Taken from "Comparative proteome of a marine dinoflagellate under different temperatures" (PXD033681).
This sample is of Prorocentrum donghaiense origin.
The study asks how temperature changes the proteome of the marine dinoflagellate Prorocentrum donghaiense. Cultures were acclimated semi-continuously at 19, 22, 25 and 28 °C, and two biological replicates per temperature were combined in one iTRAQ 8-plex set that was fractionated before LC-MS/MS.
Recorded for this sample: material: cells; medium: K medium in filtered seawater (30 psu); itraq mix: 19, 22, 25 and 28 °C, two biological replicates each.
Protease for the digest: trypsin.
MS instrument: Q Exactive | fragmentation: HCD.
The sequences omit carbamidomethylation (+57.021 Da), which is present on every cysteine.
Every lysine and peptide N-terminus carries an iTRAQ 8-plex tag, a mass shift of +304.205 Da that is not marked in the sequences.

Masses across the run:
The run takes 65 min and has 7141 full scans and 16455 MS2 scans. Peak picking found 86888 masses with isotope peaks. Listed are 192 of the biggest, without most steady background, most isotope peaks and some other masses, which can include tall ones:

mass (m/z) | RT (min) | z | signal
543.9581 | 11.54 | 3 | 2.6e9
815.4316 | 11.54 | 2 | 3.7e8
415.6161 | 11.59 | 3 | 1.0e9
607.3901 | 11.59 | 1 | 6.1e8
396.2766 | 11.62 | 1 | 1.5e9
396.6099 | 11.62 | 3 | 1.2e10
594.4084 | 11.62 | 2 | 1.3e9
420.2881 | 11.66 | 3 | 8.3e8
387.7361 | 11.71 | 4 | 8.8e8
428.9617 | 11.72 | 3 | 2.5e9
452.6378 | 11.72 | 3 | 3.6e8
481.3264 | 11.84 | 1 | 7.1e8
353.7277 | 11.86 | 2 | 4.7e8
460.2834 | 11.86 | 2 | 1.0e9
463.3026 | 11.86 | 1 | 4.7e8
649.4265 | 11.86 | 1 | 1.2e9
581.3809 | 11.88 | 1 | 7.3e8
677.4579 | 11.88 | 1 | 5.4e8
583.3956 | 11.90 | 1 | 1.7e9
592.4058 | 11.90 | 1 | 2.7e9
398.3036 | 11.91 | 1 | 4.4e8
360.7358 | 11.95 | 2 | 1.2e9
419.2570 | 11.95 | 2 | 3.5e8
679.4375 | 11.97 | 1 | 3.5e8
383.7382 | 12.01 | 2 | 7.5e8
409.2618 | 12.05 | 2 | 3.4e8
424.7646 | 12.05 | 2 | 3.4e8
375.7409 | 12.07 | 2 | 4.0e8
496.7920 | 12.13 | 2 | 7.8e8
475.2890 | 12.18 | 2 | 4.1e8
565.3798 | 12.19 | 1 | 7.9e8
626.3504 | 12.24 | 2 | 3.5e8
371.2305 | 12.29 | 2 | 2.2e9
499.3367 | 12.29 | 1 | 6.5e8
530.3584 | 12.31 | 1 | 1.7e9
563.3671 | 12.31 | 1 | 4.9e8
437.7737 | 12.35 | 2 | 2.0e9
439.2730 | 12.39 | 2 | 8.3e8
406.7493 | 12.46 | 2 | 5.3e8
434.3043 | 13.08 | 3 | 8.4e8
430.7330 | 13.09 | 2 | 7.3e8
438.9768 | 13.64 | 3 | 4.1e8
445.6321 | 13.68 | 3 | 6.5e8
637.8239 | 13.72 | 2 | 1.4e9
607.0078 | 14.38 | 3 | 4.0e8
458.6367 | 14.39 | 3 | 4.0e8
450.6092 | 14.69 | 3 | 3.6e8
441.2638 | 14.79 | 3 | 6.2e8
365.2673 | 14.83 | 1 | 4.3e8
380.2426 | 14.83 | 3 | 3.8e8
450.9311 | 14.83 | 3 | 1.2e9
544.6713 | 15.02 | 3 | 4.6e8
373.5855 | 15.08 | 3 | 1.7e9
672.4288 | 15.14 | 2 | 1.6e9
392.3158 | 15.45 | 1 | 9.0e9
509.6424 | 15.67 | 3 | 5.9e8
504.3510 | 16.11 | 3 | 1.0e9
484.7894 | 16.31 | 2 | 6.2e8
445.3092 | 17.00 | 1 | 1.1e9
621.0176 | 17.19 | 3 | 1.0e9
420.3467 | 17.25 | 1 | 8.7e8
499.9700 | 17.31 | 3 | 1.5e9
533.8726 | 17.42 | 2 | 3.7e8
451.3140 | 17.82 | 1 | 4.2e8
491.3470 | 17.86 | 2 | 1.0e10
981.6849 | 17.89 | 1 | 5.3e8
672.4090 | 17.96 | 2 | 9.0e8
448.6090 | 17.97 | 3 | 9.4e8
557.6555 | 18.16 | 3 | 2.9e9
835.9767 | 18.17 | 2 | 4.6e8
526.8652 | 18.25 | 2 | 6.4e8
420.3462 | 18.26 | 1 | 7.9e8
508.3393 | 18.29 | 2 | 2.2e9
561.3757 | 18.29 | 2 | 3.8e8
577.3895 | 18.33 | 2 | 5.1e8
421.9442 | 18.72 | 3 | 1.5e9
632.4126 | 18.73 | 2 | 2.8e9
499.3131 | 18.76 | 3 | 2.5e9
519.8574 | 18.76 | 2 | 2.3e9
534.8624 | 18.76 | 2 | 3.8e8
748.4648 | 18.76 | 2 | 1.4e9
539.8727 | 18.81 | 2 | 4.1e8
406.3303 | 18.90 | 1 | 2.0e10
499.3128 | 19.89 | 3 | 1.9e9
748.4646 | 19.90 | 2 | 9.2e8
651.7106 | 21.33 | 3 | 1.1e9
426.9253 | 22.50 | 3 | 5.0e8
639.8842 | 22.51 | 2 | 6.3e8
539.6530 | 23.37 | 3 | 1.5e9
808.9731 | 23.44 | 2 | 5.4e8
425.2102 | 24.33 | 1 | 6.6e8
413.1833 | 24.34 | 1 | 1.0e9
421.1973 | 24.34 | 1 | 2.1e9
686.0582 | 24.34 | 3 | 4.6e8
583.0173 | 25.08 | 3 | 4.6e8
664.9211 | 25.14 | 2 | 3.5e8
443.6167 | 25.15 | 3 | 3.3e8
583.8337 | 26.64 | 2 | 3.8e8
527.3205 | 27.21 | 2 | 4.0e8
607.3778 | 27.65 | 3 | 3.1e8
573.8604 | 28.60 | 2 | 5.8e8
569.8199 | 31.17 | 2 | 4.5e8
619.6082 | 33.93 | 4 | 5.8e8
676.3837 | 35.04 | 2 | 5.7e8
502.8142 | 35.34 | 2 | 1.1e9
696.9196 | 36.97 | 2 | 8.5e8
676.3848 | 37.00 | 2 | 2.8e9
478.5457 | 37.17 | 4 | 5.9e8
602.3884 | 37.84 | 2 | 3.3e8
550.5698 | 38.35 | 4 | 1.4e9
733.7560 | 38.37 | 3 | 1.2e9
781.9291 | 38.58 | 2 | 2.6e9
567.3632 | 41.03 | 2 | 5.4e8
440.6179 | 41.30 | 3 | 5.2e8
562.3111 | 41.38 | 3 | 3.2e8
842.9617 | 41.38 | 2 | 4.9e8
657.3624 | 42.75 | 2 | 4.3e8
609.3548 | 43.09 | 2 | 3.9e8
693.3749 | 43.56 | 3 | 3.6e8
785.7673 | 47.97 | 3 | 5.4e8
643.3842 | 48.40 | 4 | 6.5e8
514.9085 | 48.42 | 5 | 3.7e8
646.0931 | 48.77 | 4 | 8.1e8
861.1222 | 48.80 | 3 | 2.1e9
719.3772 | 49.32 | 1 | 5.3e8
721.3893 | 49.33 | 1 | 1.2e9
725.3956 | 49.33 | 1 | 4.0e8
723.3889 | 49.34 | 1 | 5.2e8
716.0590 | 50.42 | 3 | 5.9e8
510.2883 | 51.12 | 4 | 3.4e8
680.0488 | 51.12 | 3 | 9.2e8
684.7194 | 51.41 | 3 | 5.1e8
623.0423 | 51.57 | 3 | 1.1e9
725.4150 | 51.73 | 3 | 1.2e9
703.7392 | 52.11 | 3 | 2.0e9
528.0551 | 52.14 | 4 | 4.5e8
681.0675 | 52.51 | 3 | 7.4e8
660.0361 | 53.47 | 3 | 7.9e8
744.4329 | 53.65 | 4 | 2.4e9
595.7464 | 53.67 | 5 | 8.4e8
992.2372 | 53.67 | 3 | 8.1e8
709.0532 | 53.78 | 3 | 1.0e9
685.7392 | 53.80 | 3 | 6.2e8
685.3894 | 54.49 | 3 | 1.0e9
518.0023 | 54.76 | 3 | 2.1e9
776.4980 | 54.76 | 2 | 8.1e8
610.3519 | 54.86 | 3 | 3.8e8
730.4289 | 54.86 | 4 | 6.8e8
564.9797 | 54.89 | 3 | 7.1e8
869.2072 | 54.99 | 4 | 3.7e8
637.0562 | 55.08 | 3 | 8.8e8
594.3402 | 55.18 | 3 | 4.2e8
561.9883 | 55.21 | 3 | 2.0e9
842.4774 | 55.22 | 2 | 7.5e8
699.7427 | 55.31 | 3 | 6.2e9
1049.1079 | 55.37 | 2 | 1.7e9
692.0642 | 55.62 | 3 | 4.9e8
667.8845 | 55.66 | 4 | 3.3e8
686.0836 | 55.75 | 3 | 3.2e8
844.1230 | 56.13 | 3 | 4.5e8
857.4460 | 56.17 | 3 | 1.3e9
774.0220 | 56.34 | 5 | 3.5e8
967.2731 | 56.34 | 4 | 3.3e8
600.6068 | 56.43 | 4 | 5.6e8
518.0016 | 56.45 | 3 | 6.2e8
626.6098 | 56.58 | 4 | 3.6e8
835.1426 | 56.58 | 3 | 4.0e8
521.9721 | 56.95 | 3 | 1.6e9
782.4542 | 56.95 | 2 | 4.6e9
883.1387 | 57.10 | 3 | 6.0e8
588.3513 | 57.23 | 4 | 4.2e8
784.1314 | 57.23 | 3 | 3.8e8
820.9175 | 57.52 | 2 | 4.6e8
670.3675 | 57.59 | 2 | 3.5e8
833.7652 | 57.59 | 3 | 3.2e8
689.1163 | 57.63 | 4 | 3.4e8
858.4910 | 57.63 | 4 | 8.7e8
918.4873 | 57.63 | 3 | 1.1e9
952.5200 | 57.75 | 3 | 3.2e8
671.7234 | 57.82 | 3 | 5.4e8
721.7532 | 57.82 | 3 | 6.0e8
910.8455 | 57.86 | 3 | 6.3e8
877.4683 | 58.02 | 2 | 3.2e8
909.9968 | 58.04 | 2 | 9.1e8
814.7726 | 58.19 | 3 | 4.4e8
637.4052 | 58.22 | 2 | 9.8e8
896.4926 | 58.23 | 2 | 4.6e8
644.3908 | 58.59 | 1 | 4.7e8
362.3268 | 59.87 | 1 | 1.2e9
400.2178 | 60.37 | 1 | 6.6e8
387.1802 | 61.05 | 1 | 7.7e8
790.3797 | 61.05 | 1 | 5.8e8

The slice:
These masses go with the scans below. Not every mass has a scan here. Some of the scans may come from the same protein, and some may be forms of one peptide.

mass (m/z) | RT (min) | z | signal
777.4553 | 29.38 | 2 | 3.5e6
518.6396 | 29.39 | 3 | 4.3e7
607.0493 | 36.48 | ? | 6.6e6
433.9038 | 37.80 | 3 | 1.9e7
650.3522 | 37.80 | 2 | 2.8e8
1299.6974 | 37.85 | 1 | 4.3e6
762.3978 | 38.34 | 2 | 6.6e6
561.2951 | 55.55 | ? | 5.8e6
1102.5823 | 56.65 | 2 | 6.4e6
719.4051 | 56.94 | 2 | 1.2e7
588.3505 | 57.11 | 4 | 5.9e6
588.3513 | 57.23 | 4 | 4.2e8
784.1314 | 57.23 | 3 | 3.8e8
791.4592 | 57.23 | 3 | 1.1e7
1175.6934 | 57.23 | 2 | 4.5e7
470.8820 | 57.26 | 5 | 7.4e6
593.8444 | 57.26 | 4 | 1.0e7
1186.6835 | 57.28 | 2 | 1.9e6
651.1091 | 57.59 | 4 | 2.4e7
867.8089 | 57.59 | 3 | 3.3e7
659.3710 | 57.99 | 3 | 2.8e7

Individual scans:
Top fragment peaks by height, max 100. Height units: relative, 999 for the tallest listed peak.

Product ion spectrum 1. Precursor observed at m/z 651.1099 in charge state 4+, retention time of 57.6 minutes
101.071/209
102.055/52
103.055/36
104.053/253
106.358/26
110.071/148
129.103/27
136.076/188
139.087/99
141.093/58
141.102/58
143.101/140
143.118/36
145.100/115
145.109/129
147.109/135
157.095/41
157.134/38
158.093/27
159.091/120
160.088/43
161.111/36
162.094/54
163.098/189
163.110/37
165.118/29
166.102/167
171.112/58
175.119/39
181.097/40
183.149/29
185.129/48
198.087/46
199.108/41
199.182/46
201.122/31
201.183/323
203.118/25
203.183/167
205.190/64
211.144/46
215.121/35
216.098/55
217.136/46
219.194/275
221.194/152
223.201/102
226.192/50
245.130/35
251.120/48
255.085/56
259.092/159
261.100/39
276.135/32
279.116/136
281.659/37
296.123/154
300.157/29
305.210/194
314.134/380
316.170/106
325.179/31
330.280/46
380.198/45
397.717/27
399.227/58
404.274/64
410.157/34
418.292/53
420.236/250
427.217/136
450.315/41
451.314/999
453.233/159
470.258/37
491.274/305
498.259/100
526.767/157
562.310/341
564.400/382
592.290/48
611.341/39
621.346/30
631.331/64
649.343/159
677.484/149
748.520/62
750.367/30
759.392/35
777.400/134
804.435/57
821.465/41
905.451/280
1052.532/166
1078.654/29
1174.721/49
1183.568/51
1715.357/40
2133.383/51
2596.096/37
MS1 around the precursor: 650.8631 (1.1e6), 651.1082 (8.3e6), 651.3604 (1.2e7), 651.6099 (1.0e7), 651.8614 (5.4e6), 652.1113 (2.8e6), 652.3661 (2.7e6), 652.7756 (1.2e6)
Putative peptide: DAASQQFMMLPTDIALLK
Confidence in the match: 99%
Protein: Cytochrome c peroxidase, mitochondrial (PCOR1329_LOCUS4487, A0ABN9PN84, Prorocentrum cordatum)
Fragment matches: 101.071 is imm(Q), 104.053 is imm(M), 296.123 is internal PTD-H2O, 305.210 is intact tag, 314.134 is internal PTD, 410.157 is internal FMM, 420.236 is b1, 427.217 is internal LPTD, 451.314 is y1, 491.274 is b2, 562.310 is b3, 564.400 is y2, 611.341 is internal PTDIAL, 621.346 is a4, 631.331 is b4-H2O, 649.343 is b4, 677.484 is y3, 748.520 is y4, 759.392 is b5-H2O, 777.400 is b5, 905.451 is b6, 1052.532 is b7, 1174.721 is y8, 1183.568 is b8

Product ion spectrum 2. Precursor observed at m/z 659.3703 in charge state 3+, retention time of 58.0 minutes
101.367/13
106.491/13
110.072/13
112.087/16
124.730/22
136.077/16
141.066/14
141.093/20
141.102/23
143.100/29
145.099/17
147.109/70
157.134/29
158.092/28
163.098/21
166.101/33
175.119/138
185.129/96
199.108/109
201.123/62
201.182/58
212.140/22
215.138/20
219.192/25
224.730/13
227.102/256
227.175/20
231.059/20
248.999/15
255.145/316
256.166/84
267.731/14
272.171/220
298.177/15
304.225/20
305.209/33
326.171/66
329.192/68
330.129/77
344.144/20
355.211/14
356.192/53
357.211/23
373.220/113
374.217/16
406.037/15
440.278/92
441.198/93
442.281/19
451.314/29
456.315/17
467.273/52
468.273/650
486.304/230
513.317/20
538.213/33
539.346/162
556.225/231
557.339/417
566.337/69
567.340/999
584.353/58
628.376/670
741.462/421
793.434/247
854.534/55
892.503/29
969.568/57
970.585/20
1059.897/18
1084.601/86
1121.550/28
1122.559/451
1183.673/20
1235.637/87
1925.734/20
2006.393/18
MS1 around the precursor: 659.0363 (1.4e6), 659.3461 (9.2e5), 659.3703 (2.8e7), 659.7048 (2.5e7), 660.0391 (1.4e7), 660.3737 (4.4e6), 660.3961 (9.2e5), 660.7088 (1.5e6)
Putative peptide: YVPEVDDILAAITPR
Confidence in the match: 99%
Protein: Uncharacterized protein (PCOR1329_LOCUS46596, A0ABN9UA07, Prorocentrum cordatum)
Fragment matches: 112.087 is imm(R-NH3), 136.077 is imm(Y), 157.134 is internal LA-CO, 158.092 is y1-NH3, 175.119 is y1, 185.129 is internal LA, 199.108 is internal TP, 215.138 is internal IT, 227.102 is internal PE, 227.175 is internal IL, 231.059 is internal DD, 255.145 is y2-NH3, 256.166 is internal LAA, 272.171 is y2, 305.209 is intact tag, 326.171 is internal VPE, 330.129 is internal VDD, 344.144 is internal EVD, 355.211 is y3-H2O, 356.192 is y3-NH3, 357.211 is internal AAIT, 373.220 is y3, 440.278 is a1, 441.198 is internal PEVD, 468.273 is b1, 486.304 is y4, 539.346 is a2, 556.225 is internal PEVDD, 557.339 is y5, 567.340 is b2, 628.376 is y6, 741.462 is y7, 793.434 is b4, 854.534 is y8, 892.503 is b5, 969.568 is y9, 1084.601 is y10, 1122.559 is b7, 1183.673 is y11, 1235.637 is b8

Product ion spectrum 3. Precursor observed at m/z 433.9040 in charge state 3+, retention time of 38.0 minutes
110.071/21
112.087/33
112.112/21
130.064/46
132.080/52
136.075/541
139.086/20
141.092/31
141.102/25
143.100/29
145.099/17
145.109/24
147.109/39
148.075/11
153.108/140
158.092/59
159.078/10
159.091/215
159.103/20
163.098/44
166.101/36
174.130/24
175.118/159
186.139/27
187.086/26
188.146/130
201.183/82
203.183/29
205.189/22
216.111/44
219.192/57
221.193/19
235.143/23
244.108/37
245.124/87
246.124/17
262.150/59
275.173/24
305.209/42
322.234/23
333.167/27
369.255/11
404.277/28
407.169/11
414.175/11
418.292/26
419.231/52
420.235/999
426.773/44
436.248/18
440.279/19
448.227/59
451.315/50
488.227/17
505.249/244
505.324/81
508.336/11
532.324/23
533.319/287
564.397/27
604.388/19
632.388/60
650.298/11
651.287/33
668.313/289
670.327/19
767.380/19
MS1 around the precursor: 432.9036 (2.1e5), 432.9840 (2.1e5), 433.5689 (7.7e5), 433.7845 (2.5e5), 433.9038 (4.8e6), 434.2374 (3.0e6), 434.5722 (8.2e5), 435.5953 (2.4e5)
Putative peptide: DIVYGWSR
Confidence in the match: 98%
Protein: ADP,ATP carrier protein (PCOR1329_LOCUS54299, A0ABN9V3F6, Prorocentrum cordatum)
Fragment matches: 112.087 is imm(R-NH3), 136.075 is imm(Y), 158.092 is y1-NH3, 159.091 is imm(W), 175.118 is y1, 216.111 is internal GW-CO, 244.108 is internal GW, 245.124 is y2-NH3, 262.150 is y2, 305.209 is intact tag, 407.169 is internal YGW, 420.235 is b1, 448.227 is y3, 488.227 is y4-NH3, 505.249 is y4, 505.324 is a2, 533.319 is b2, 604.388 is a3, 632.388 is b3, 650.298 is y5-H2O, 651.287 is y5-NH3, 668.313 is y5, 767.380 is y6

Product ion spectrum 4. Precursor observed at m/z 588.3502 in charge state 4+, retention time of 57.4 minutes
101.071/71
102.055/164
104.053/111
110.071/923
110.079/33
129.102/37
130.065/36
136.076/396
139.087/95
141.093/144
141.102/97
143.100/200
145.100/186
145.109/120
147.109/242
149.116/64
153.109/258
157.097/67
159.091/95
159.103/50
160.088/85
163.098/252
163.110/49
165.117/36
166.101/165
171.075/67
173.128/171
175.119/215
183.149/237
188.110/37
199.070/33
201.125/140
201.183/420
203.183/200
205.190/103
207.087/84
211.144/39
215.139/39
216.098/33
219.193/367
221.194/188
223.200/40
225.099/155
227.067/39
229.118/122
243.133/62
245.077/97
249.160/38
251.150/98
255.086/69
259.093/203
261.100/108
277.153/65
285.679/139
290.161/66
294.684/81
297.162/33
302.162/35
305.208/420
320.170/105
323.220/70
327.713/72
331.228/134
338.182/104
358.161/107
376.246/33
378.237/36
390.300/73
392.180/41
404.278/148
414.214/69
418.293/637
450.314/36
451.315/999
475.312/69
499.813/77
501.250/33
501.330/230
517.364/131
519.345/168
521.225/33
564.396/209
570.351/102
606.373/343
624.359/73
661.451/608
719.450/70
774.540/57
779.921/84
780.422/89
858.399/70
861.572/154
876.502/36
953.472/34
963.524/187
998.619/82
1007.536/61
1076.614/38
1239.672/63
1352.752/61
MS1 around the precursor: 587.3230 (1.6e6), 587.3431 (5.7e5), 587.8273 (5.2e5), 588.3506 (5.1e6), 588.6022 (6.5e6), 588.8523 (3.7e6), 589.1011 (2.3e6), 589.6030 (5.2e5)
Putative peptide: ITSIEDIYLHSLPIK
Confidence in the match: 99%
Protein: Small ribosomal subunit protein uS5 (PCOR1329_LOCUS64362, A0ABN9W5Z7, Prorocentrum cordatum)
Fragment matches: 102.055 is imm(E), 110.071 is imm(H), 136.076 is imm(Y), 305.208 is intact tag, 320.170 is internal LHS-H2O, 331.228 is y3++, 338.182 is internal LHS, 358.161 is internal IED, 390.300 is a1, 392.180 is internal DIY, 414.214 is internal YLH, 418.293 is b1, 451.315 is y1, 499.813 is y6++, 501.330 is b2-H2O, 519.345 is b2, 521.225 is internal EDIY, 564.396 is y2, 606.373 is b3, 661.451 is y3, 719.450 is b4, 774.540 is y4, 779.921 is b11-H2O++, 780.422 is b11-H2O++ isotope, 861.572 is y5, 963.524 is b6, 998.619 is y6, 1076.614 is b7, 1239.672 is b8, 1352.752 is b9

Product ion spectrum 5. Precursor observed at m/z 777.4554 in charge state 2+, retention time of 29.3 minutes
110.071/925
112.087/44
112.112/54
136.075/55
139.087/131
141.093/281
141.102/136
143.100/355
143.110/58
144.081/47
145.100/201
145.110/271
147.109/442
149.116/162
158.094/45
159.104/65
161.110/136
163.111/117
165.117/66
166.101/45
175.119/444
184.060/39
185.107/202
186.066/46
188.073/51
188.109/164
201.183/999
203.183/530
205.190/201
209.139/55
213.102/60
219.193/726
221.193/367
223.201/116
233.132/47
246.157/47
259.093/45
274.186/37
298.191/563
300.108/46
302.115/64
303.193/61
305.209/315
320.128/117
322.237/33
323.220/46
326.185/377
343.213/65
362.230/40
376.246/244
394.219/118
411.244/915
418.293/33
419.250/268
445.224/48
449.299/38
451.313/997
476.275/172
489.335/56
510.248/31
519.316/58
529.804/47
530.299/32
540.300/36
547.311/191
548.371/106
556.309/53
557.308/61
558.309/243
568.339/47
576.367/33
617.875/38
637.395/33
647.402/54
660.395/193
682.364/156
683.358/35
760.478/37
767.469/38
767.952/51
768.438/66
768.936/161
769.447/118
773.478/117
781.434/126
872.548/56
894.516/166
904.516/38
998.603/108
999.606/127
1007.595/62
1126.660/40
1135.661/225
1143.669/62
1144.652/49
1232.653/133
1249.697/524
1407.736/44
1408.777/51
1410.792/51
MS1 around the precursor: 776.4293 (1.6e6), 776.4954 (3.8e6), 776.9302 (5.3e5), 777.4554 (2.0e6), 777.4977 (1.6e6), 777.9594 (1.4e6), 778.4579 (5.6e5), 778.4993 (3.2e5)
Putative peptide: NGALLVGVDHVR
Confidence in the match: 99%
Protein: Large ribosomal subunit protein uL10-like insertion domain-containing protein (PCOR1329_LOCUS41630, A0ABN9TRG1, Prorocentrum cordatum)
Fragment matches: 110.071 is imm(H), 112.087 is imm(R-NH3), 158.094 is y1-NH3, 175.119 is y1, 274.186 is y2, 305.209 is intact tag, 394.219 is y3-NH3, 411.244 is y3, 419.250 is b1, 476.275 is b2, 519.316 is a3, 547.311 is b3, 568.339 is y11++, 660.395 is b4, 682.364 is y6, 768.438 is precursor-H2O++, 768.936 is precursor-NH3++, 773.478 is b5, 781.434 is y7, 872.548 is b6, 894.516 is y8, 1007.595 is y9, 1135.661 is y11, 1143.669 is b9

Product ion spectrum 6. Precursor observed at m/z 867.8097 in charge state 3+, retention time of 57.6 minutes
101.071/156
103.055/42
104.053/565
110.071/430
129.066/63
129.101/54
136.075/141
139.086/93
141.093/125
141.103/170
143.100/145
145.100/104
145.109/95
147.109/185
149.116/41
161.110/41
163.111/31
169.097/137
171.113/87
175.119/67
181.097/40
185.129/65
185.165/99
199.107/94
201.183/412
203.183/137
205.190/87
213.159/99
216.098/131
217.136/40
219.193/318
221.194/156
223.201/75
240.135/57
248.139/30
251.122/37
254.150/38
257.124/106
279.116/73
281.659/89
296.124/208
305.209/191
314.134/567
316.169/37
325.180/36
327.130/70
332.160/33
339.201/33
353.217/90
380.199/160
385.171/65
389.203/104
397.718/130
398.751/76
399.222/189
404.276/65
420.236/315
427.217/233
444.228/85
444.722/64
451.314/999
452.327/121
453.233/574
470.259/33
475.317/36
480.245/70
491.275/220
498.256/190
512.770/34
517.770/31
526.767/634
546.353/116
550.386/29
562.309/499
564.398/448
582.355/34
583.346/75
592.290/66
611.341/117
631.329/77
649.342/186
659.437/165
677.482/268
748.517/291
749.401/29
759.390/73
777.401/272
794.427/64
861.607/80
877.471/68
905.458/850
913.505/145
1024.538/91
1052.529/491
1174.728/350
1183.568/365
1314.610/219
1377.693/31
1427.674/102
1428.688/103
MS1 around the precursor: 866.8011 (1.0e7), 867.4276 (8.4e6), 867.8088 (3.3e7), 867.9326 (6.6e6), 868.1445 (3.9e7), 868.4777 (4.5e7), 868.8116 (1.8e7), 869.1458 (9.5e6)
Same neutral mass as scan 1, at another charge and at about the same time. The peaks in common include scan 1's b6, b7, b8, y1, y2, y3, y4 and y8.
Putative peptide: DAASQQFMMLPTDIALLK
Confidence in the match: 99%
Protein: Cytochrome c peroxidase, mitochondrial (PCOR1329_LOCUS4487, A0ABN9PN84, Prorocentrum cordatum)
Fragment matches: 101.071 is imm(Q), 104.053 is imm(M), 171.113 is internal PT-CO, 181.097 is internal PT-H2O, 185.129 is internal IA, 199.107 is internal PT, 216.098 is internal SQ, 251.122 is internal FM-CO, 257.124 is internal QQ, 279.116 is internal FM, 296.124 is internal PTD-H2O, 305.209 is intact tag, 314.134 is internal PTD, 420.236 is b1, 427.217 is internal LPTD, 451.314 is y1, 491.275 is b2, 498.256 is internal PTDIA, 562.309 is b3, 564.398 is y2, 611.341 is internal PTDIAL, 631.329 is b4-H2O, 649.342 is b4, 677.482 is y3, 748.517 is y4, 749.401 is a5, 759.390 is b5-H2O, 777.401 is b5, 861.607 is y5, 905.458 is b6, 1052.529 is b7, 1174.728 is y8, 1183.568 is b8, 1314.610 is b9, 1427.674 is b10, 1428.688 is b10 isotope

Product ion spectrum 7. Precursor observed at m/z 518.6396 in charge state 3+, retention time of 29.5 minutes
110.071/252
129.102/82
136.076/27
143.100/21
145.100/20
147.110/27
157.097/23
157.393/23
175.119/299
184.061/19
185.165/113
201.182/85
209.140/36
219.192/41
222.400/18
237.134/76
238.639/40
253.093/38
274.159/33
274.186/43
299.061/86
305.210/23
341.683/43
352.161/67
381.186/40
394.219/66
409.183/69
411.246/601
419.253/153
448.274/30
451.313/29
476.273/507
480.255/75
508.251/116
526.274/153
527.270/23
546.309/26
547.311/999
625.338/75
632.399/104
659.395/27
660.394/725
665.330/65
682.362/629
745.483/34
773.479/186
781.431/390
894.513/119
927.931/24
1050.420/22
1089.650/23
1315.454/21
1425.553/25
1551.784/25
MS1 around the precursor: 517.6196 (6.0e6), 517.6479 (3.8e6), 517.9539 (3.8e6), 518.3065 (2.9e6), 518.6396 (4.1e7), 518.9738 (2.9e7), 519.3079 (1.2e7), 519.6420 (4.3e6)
Same neutral mass as scan 5, in a different charge state and at about the same time. Shared peaks include scan 5's b4, b5, y1, y2, y3, y6, y7 and y8.
Putative peptide: NGALLVGVDHVR
Confidence in the match: 99%
Protein: Large ribosomal subunit protein uL10-like insertion domain-containing protein (PCOR1329_LOCUS41630, A0ABN9TRG1, Prorocentrum cordatum)
Fragment matches: 110.071 is imm(H), 129.102 is internal VG-CO, 157.097 is internal VG, 175.119 is y1, 209.140 is internal HV-CO, 237.134 is internal HV, 253.093 is internal DH, 274.186 is y2, 305.210 is intact tag, 341.683 is y6++, 352.161 is internal VDH, 394.219 is y3-NH3, 409.183 is internal GVDH, 411.246 is y3, 419.253 is b1, 448.274 is a2, 476.273 is b2, 526.274 is y4, 547.311 is b3, 625.338 is y5, 632.399 is a4, 660.394 is b4, 665.330 is y6-NH3, 682.362 is y6, 745.483 is a5, 773.479 is b5, 781.431 is y7, 894.513 is y8

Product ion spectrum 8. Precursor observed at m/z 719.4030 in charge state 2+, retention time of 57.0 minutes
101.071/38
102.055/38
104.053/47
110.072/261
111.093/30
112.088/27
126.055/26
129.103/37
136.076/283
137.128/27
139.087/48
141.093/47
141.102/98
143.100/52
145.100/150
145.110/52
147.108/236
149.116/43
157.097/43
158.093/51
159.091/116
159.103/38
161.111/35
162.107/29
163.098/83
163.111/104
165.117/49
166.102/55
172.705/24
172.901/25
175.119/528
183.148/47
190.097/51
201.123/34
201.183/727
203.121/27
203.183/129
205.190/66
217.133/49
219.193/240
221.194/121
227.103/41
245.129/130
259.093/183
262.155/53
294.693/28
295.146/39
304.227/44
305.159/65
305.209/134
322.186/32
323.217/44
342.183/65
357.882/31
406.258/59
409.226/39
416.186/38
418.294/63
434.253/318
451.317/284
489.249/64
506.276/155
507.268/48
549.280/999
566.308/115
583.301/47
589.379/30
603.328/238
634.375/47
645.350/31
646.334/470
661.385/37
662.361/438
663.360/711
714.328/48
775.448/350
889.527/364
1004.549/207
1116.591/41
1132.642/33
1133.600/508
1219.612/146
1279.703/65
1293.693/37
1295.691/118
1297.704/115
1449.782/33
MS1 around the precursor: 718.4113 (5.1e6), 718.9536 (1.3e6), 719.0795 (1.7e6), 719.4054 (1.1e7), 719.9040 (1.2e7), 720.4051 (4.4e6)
Putative peptide: EDILPPFFR
Confidence in the match: 90%
Protein: Splicing factor 3B subunit 1 (PCOR1329_LOCUS85685, A0ABN9YGS2, Prorocentrum cordatum)
Fragment matches: 102.055 is imm(E), 112.088 is imm(R-NH3), 158.093 is y1-NH3, 175.119 is y1, 217.133 is internal PF-CO, 245.129 is internal PF, 305.159 is y2-NH3, 322.186 is y2, 342.183 is internal PPF, 406.258 is a1, 434.253 is b1, 489.249 is internal PPFF, 549.280 is b2, 566.308 is y4, 634.375 is a3, 646.334 is y5-NH3, 662.361 is b3, 663.360 is y5, 775.448 is b4, 889.527 is y7, 1004.549 is y8

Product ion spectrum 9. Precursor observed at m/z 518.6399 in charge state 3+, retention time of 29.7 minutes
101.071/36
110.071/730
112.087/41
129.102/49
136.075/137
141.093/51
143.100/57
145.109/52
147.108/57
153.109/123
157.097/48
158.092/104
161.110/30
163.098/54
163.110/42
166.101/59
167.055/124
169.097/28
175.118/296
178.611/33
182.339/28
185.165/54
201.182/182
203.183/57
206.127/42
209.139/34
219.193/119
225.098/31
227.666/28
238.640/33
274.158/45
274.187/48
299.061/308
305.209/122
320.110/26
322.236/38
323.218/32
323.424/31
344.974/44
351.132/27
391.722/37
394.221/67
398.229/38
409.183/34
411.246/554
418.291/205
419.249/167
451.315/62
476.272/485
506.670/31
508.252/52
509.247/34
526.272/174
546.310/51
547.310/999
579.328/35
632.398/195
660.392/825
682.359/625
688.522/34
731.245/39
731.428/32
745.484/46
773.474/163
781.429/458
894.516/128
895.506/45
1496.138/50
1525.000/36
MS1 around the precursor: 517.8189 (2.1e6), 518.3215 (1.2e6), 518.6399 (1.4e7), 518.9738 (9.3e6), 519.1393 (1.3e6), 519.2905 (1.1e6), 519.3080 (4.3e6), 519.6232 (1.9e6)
Same precursor as scan 7 and at about the same time. Shared peaks include that scan's b5, y1, y2, y3, y4, y6, y7 and y8.
Putative peptide: NGALLVGVDHVR
Confidence in the match: 99%
Protein: Large ribosomal subunit protein uL10-like insertion domain-containing protein (PCOR1329_LOCUS41630, A0ABN9TRG1, Prorocentrum cordatum)
Fragment matches: 110.071 is imm(H), 112.087 is imm(R-NH3), 129.102 is internal VG-CO, 157.097 is internal VG, 158.092 is y1-NH3, 175.118 is y1, 206.127 is y3++, 274.187 is y2, 305.209 is intact tag, 394.221 is y3-NH3, 409.183 is internal GVDH, 411.246 is y3, 419.249 is b1, 476.272 is b2, 509.247 is y4-NH3, 526.272 is y4, 547.310 is b3, 632.398 is a4, 660.392 is b4, 682.359 is y6, 745.484 is a5, 773.474 is b5, 781.429 is y7, 894.516 is y8

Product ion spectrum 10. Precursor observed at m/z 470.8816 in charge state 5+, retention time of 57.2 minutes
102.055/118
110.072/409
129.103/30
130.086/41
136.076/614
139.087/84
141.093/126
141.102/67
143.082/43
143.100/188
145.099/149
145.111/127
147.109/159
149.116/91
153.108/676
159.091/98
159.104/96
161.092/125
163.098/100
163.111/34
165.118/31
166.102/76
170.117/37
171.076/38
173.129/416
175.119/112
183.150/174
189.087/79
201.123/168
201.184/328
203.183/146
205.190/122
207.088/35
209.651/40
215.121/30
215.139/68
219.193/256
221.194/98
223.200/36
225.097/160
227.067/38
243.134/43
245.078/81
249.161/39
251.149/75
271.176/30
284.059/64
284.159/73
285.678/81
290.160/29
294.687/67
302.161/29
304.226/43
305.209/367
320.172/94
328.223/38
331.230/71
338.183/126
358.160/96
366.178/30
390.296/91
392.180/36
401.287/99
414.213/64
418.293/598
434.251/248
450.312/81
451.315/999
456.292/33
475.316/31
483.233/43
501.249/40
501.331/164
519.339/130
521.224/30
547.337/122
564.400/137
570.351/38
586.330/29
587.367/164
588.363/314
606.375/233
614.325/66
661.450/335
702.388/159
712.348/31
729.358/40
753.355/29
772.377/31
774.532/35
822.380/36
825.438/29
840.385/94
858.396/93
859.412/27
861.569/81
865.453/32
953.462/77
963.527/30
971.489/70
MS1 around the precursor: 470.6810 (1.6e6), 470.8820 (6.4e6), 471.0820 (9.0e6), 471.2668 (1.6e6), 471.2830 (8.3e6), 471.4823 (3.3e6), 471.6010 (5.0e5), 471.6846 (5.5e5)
Same neutral mass as scan 4, in a different charge state and at about the same time. The peaks in common include scan 4's b3, b6, y1, y2, y3, y3++, y4 and y5.
Putative peptide: ITSIEDIYLHSLPIK
Confidence in the match: 99%
Protein: Small ribosomal subunit protein uS5 (PCOR1329_LOCUS64362, A0ABN9W5Z7, Prorocentrum cordatum)
Fragment matches: 102.055 is imm(E), 110.072 is imm(H), 136.076 is imm(Y), 305.209 is intact tag, 320.172 is internal LHS-H2O, 331.230 is y3++, 338.183 is internal LHS, 358.160 is internal IED, 390.296 is a1, 392.180 is internal DIY, 414.213 is internal YLH, 418.293 is b1, 451.315 is y1, 501.331 is b2-H2O, 519.339 is b2, 521.224 is internal EDIY, 564.400 is y2, 588.363 is b3-H2O, 606.375 is b3, 661.450 is y3, 774.532 is y4, 861.569 is y5, 963.527 is b6

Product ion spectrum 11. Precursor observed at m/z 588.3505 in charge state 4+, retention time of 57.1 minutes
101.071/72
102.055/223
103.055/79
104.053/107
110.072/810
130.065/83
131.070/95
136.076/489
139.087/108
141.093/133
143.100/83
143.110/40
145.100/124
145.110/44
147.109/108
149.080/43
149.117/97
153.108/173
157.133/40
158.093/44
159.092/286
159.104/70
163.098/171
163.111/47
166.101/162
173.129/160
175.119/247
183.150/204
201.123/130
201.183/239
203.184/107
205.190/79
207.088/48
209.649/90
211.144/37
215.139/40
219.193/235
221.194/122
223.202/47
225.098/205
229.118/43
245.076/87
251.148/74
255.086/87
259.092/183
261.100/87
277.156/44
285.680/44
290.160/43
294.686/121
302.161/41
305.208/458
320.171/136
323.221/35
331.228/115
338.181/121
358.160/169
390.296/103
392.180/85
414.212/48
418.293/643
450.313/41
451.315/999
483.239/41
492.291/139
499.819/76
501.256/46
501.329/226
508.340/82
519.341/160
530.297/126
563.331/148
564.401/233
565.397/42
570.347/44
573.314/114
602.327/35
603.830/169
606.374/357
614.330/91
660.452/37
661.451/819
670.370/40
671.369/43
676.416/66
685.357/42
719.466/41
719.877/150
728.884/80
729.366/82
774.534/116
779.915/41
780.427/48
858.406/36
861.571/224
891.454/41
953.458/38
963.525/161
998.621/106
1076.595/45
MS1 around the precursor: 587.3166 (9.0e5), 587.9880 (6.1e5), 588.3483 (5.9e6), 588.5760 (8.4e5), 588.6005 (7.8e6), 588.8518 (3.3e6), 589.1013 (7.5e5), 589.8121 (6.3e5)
The same precursor as scan 4 and at about the same time. The peaks in common include scan 4's y1, y2, y3, y3++, y4, y5, y6 and y6++.
Putative peptide: ITSIEDIYLHSLPIK
Confidence in the match: 99%
Protein: Small ribosomal subunit protein uS5 (PCOR1329_LOCUS64362, A0ABN9W5Z7, Prorocentrum cordatum)
Fragment matches: 102.055 is imm(E), 110.072 is imm(H), 136.076 is imm(Y), 173.129 is internal SI-CO, 183.150 is internal LP-CO, 201.123 is internal SI, 207.088 is internal HS-H2O, 211.144 is internal LP, 225.098 is internal HS, 229.118 is internal DI, 245.076 is internal ED, 251.148 is internal LH, 305.208 is intact tag, 320.171 is internal LHS-H2O, 331.228 is y3++, 338.181 is internal LHS, 358.160 is internal IED, 390.296 is a1, 392.180 is internal DIY, 414.212 is internal YLH, 418.293 is b1, 451.315 is y1, 499.819 is y6++, 501.329 is b2-H2O, 519.341 is b2, 564.401 is y2, 606.374 is b3, 661.451 is y3, 719.466 is b4, 774.534 is y4, 779.915 is b11-H2O++, 861.571 is y5, 963.525 is b6, 998.621 is y6, 1076.595 is b7

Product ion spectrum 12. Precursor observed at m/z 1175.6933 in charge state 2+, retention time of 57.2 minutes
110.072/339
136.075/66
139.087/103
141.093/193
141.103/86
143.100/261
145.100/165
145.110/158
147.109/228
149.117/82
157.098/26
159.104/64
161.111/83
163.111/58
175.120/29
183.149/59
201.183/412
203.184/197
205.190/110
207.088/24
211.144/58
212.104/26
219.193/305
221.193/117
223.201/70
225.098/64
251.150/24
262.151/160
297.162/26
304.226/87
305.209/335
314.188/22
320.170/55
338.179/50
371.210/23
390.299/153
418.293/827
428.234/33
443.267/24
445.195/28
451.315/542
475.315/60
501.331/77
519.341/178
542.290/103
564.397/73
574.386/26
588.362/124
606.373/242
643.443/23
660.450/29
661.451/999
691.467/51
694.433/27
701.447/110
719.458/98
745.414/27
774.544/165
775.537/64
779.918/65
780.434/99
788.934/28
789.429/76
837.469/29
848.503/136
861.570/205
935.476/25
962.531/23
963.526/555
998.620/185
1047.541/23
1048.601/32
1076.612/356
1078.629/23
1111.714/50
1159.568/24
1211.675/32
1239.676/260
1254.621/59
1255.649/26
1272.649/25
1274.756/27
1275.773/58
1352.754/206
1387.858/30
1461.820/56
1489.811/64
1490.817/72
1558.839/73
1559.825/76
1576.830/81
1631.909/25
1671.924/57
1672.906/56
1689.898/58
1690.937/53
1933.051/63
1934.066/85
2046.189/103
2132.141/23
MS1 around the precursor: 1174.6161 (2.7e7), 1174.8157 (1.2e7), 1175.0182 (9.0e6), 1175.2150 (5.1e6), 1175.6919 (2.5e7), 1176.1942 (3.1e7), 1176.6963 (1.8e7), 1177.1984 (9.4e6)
Same neutral mass as scan 4, at another charge and at about the same time. Recurring here: scan 4's b8, b9, y1, y2, y3, y4, y5 and y6.
Putative peptide: ITSIEDIYLHSLPIK
Confidence in the match: 99%
Protein: Small ribosomal subunit protein uS5 (PCOR1329_LOCUS64362, A0ABN9W5Z7, Prorocentrum cordatum)
Fragment matches: 110.072 is imm(H), 136.075 is imm(Y), 183.149 is internal LP-CO, 207.088 is internal HS-H2O, 211.144 is internal LP, 225.098 is internal HS, 251.150 is internal LH, 305.209 is intact tag, 320.170 is internal LHS-H2O, 338.179 is internal LHS, 390.299 is a1, 418.293 is b1, 451.315 is y1, 501.331 is b2-H2O, 519.341 is b2, 564.397 is y2, 588.362 is b3-H2O, 606.373 is b3, 643.443 is y3-H2O, 661.451 is y3, 691.467 is a4, 694.433 is y9++, 701.447 is b4-H2O, 719.458 is b4, 745.414 is b10++, 774.544 is y4, 779.918 is b11-H2O++, 788.934 is b11++, 848.503 is b5, 861.570 is y5, 963.526 is b6, 998.620 is y6, 1076.612 is b7, 1111.714 is y7, 1211.675 is a8, 1239.676 is b8, 1274.756 is y8, 1352.754 is b9, 1387.858 is y9, 1461.820 is a10, 1489.811 is b10, 1490.817 is b10 isotope, 1558.839 is b11-H2O, 1576.830 is b11, 1631.909 is y11, 1671.924 is b12-H2O

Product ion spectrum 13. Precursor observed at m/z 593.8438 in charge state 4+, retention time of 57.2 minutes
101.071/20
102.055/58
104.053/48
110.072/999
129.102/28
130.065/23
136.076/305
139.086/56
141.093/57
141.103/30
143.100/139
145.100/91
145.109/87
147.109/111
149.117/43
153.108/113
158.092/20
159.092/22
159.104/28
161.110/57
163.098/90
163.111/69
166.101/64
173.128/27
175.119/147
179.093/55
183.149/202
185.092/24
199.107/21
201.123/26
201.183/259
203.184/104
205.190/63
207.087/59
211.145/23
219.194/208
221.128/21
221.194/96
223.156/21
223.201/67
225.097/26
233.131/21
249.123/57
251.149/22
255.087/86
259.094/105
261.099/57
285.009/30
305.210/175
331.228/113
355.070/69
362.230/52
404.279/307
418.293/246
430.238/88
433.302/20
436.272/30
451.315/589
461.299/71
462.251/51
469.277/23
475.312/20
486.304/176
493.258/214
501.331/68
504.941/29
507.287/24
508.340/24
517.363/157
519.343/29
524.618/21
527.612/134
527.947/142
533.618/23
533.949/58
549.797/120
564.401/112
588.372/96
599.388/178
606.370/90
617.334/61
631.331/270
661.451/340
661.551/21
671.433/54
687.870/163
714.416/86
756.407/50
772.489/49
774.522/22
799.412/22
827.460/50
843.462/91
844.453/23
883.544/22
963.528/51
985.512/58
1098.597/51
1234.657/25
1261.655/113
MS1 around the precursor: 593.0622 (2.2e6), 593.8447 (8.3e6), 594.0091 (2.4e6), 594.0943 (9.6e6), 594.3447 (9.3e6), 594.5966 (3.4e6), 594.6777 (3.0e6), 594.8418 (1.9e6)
Compared with scan 11, the neutral mass is about 21.97 Da heavier. The peaks in common include that scan's b1, b2, b3, y1, y2, y3 and y3++. Shifted by that mass: that scan's b6 to 985.512.
Putative peptide: ITSIEDIYLHSLPIK + a sodium ion in place of a proton (+21.982 Da) (site open)
Confidence in the match: 90%
Protein: Small ribosomal subunit protein uS5 (PCOR1329_LOCUS64362, A0ABN9W5Z7, Prorocentrum cordatum)
Fragment matches: 110.072 is imm(H), 136.076 is imm(Y), 305.210 is intact tag, 331.228 is y3++, 418.293 is b1, 451.315 is y1, 501.331 is b2-H2O, 519.343 is b2, 564.401 is y2, 588.372 is b3-H2O, 606.370 is b3, 661.451 is y3, 756.407 is b10++, 827.460 is y11++, 985.512 is b6, 1098.597 is b7, 1261.655 is b8

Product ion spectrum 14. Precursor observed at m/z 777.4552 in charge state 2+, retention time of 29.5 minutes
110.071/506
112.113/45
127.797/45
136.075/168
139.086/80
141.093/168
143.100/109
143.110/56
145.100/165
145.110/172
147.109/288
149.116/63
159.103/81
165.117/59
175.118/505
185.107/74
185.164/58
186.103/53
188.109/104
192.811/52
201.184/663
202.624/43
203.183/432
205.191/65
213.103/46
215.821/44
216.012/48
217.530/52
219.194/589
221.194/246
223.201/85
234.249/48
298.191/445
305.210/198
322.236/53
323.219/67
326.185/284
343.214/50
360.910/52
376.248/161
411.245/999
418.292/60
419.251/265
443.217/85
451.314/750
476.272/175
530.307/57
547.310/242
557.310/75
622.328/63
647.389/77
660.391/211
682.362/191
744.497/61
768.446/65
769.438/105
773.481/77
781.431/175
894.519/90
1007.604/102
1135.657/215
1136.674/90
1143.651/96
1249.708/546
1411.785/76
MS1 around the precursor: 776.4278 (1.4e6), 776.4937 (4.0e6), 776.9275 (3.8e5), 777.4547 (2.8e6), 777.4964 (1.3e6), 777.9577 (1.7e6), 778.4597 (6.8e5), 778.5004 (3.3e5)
Same precursor as scan 5 and at about the same time. The peaks in common include that scan's b9, y1, y3, y6, y7, y8, y9 and y11.
Putative peptide: NGALLVGVDHVR
Confidence in the match: 99%
Protein: Large ribosomal subunit protein uL10-like insertion domain-containing protein (PCOR1329_LOCUS41630, A0ABN9TRG1, Prorocentrum cordatum)
Fragment matches: 110.071 is imm(H), 175.118 is y1, 305.210 is intact tag, 411.245 is y3, 419.251 is b1, 476.272 is b2, 547.310 is b3, 660.391 is b4, 682.362 is y6, 768.446 is precursor-H2O++, 773.481 is b5, 781.431 is y7, 894.519 is y8, 1007.604 is y9, 1135.657 is y11, 1143.651 is b9

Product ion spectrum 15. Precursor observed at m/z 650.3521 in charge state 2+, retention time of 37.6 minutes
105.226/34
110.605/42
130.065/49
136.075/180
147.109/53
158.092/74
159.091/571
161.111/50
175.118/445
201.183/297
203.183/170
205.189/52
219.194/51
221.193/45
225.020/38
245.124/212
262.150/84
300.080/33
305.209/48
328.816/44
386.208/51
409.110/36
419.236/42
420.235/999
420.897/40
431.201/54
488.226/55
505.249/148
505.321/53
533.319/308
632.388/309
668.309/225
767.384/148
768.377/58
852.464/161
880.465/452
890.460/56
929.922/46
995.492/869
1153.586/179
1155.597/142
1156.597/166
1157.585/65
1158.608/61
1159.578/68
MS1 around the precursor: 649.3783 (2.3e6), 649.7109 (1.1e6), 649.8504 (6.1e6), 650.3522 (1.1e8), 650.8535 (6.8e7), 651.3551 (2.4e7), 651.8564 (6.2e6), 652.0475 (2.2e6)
Same neutral mass as scan 3, at another charge and at about the same time. Shared peaks include that scan's b1, b2, b3, y1, y2, y4, y5 and y6.
Putative peptide: DIVYGWSR
Confidence in the match: 98%
Protein: ADP,ATP carrier protein (PCOR1329_LOCUS54299, A0ABN9V3F6, Prorocentrum cordatum)
Fragment matches: 136.075 is imm(Y), 158.092 is y1-NH3, 159.091 is imm(W), 175.118 is y1, 245.124 is y2-NH3, 262.150 is y2, 305.209 is intact tag, 420.235 is b1, 431.201 is y3-NH3, 488.226 is y4-NH3, 505.249 is y4, 505.321 is a2, 533.319 is b2, 632.388 is b3, 668.309 is y5, 767.384 is y6, 852.464 is b5, 880.465 is y7

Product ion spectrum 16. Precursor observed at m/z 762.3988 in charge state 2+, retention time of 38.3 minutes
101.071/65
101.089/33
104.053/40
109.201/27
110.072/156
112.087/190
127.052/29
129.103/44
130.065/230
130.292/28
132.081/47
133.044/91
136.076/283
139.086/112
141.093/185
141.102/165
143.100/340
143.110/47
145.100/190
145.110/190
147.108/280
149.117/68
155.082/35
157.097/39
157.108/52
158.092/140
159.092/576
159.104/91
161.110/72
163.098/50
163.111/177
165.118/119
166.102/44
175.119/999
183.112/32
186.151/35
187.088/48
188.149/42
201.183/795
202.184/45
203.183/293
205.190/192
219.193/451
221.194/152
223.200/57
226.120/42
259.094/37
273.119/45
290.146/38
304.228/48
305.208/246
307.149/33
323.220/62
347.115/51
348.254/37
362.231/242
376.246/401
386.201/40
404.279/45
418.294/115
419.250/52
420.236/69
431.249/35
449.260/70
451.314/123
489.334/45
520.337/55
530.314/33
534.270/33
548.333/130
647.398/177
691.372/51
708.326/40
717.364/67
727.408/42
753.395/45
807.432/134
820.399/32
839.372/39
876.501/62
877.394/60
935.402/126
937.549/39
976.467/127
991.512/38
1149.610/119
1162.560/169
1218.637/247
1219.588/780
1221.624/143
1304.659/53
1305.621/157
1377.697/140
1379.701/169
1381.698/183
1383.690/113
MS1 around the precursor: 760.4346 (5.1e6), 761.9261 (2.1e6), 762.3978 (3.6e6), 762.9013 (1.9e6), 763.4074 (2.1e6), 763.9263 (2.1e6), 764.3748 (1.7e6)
Putative peptide: GSVVCWQLDR
Confidence in the match: 90%
Protein: Cyclic nucleotide-binding domain-containing protein (PCOR1329_LOCUS44844, A0ABN9U3D4, Prorocentrum cordatum)
Fragment matches: 101.071 is imm(Q), 112.087 is imm(R-NH3), 133.044 is imm(C(cam)), 157.108 is y1-H2O, 158.092 is y1-NH3, 159.092 is imm(W), 175.119 is y1, 273.119 is y2-NH3, 290.146 is y2, 362.231 is b1, 386.201 is y3-NH3, 431.249 is b2-H2O, 449.260 is b2, 520.337 is a3, 530.314 is b3-H2O, 548.333 is b3, 647.398 is b4, 717.364 is y5, 753.395 is precursor-H2O++, 807.432 is b5, 877.394 is y6, 976.467 is y7, 1162.560 is y9

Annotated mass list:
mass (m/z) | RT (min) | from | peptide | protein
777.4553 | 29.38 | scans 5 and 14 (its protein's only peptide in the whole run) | NGALLVGVDHVR | Large ribosomal subunit protein uL10-like insertion domain-containing protein (A0ABN9TRG1) (rests on one peptide)
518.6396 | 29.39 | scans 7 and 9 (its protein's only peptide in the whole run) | NGALLVGVDHVR | Large ribosomal subunit protein uL10-like insertion domain-containing protein (A0ABN9TRG1) (rests on one peptide)
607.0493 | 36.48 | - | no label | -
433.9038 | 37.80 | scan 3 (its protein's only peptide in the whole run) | DIVYGWSR | ADP,ATP carrier protein (A0ABN9V3F6) (rests on one peptide)
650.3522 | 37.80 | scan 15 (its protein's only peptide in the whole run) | DIVYGWSR | ADP,ATP carrier protein (A0ABN9V3F6) (rests on one peptide)
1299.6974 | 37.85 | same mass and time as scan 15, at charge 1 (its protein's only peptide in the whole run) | DIVYGWSR | ADP,ATP carrier protein (A0ABN9V3F6) (rests on one peptide)
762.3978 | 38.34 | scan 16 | GSVVCWQLDR | Cyclic nucleotide-binding domain-containing protein (A0ABN9U3D4)
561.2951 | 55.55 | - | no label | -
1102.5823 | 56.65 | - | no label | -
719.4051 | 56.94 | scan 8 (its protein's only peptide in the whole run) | EDILPPFFR | Splicing factor 3B subunit 1 (A0ABN9YGS2) (rests on one peptide)
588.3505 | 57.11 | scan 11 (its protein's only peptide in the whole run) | ITSIEDIYLHSLPIK | Small ribosomal subunit protein uS5 (A0ABN9W5Z7) (rests on one peptide)
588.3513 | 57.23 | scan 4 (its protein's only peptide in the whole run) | ITSIEDIYLHSLPIK | Small ribosomal subunit protein uS5 (A0ABN9W5Z7) (rests on one peptide)
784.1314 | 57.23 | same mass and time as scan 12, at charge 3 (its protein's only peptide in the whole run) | ITSIEDIYLHSLPIK | Small ribosomal subunit protein uS5 (A0ABN9W5Z7) (rests on one peptide)
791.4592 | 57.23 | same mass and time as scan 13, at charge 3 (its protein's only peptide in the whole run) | ITSIEDIYLHSLPIK + a sodium ion in place of a proton (+21.982 Da) (site open) | Small ribosomal subunit protein uS5 (A0ABN9W5Z7) (rests on one peptide)
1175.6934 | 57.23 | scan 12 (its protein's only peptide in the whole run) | ITSIEDIYLHSLPIK | Small ribosomal subunit protein uS5 (A0ABN9W5Z7) (rests on one peptide)
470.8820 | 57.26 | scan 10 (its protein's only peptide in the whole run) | ITSIEDIYLHSLPIK | Small ribosomal subunit protein uS5 (A0ABN9W5Z7) (rests on one peptide)
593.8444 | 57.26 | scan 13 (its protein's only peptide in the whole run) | ITSIEDIYLHSLPIK with a sodium ion in place of a proton (+21.982 Da) (unlocalised) | Small ribosomal subunit protein uS5 (A0ABN9W5Z7) (rests on one peptide)
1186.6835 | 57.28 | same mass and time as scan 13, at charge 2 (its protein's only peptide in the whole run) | ITSIEDIYLHSLPIK + a sodium ion in place of a proton (+21.982 Da) (site open) | Small ribosomal subunit protein uS5 (A0ABN9W5Z7) (rests on one peptide)
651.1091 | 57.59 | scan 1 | DAASQQFMMLPTDIALLK | Cytochrome c peroxidase, mitochondrial (A0ABN9PN84)
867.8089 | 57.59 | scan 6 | DAASQQFMMLPTDIALLK | Cytochrome c peroxidase, mitochondrial (A0ABN9PN84)
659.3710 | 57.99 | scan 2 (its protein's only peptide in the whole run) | YVPEVDDILAAITPR | Uncharacterized protein (A0ABN9UA07) (rests on one peptide)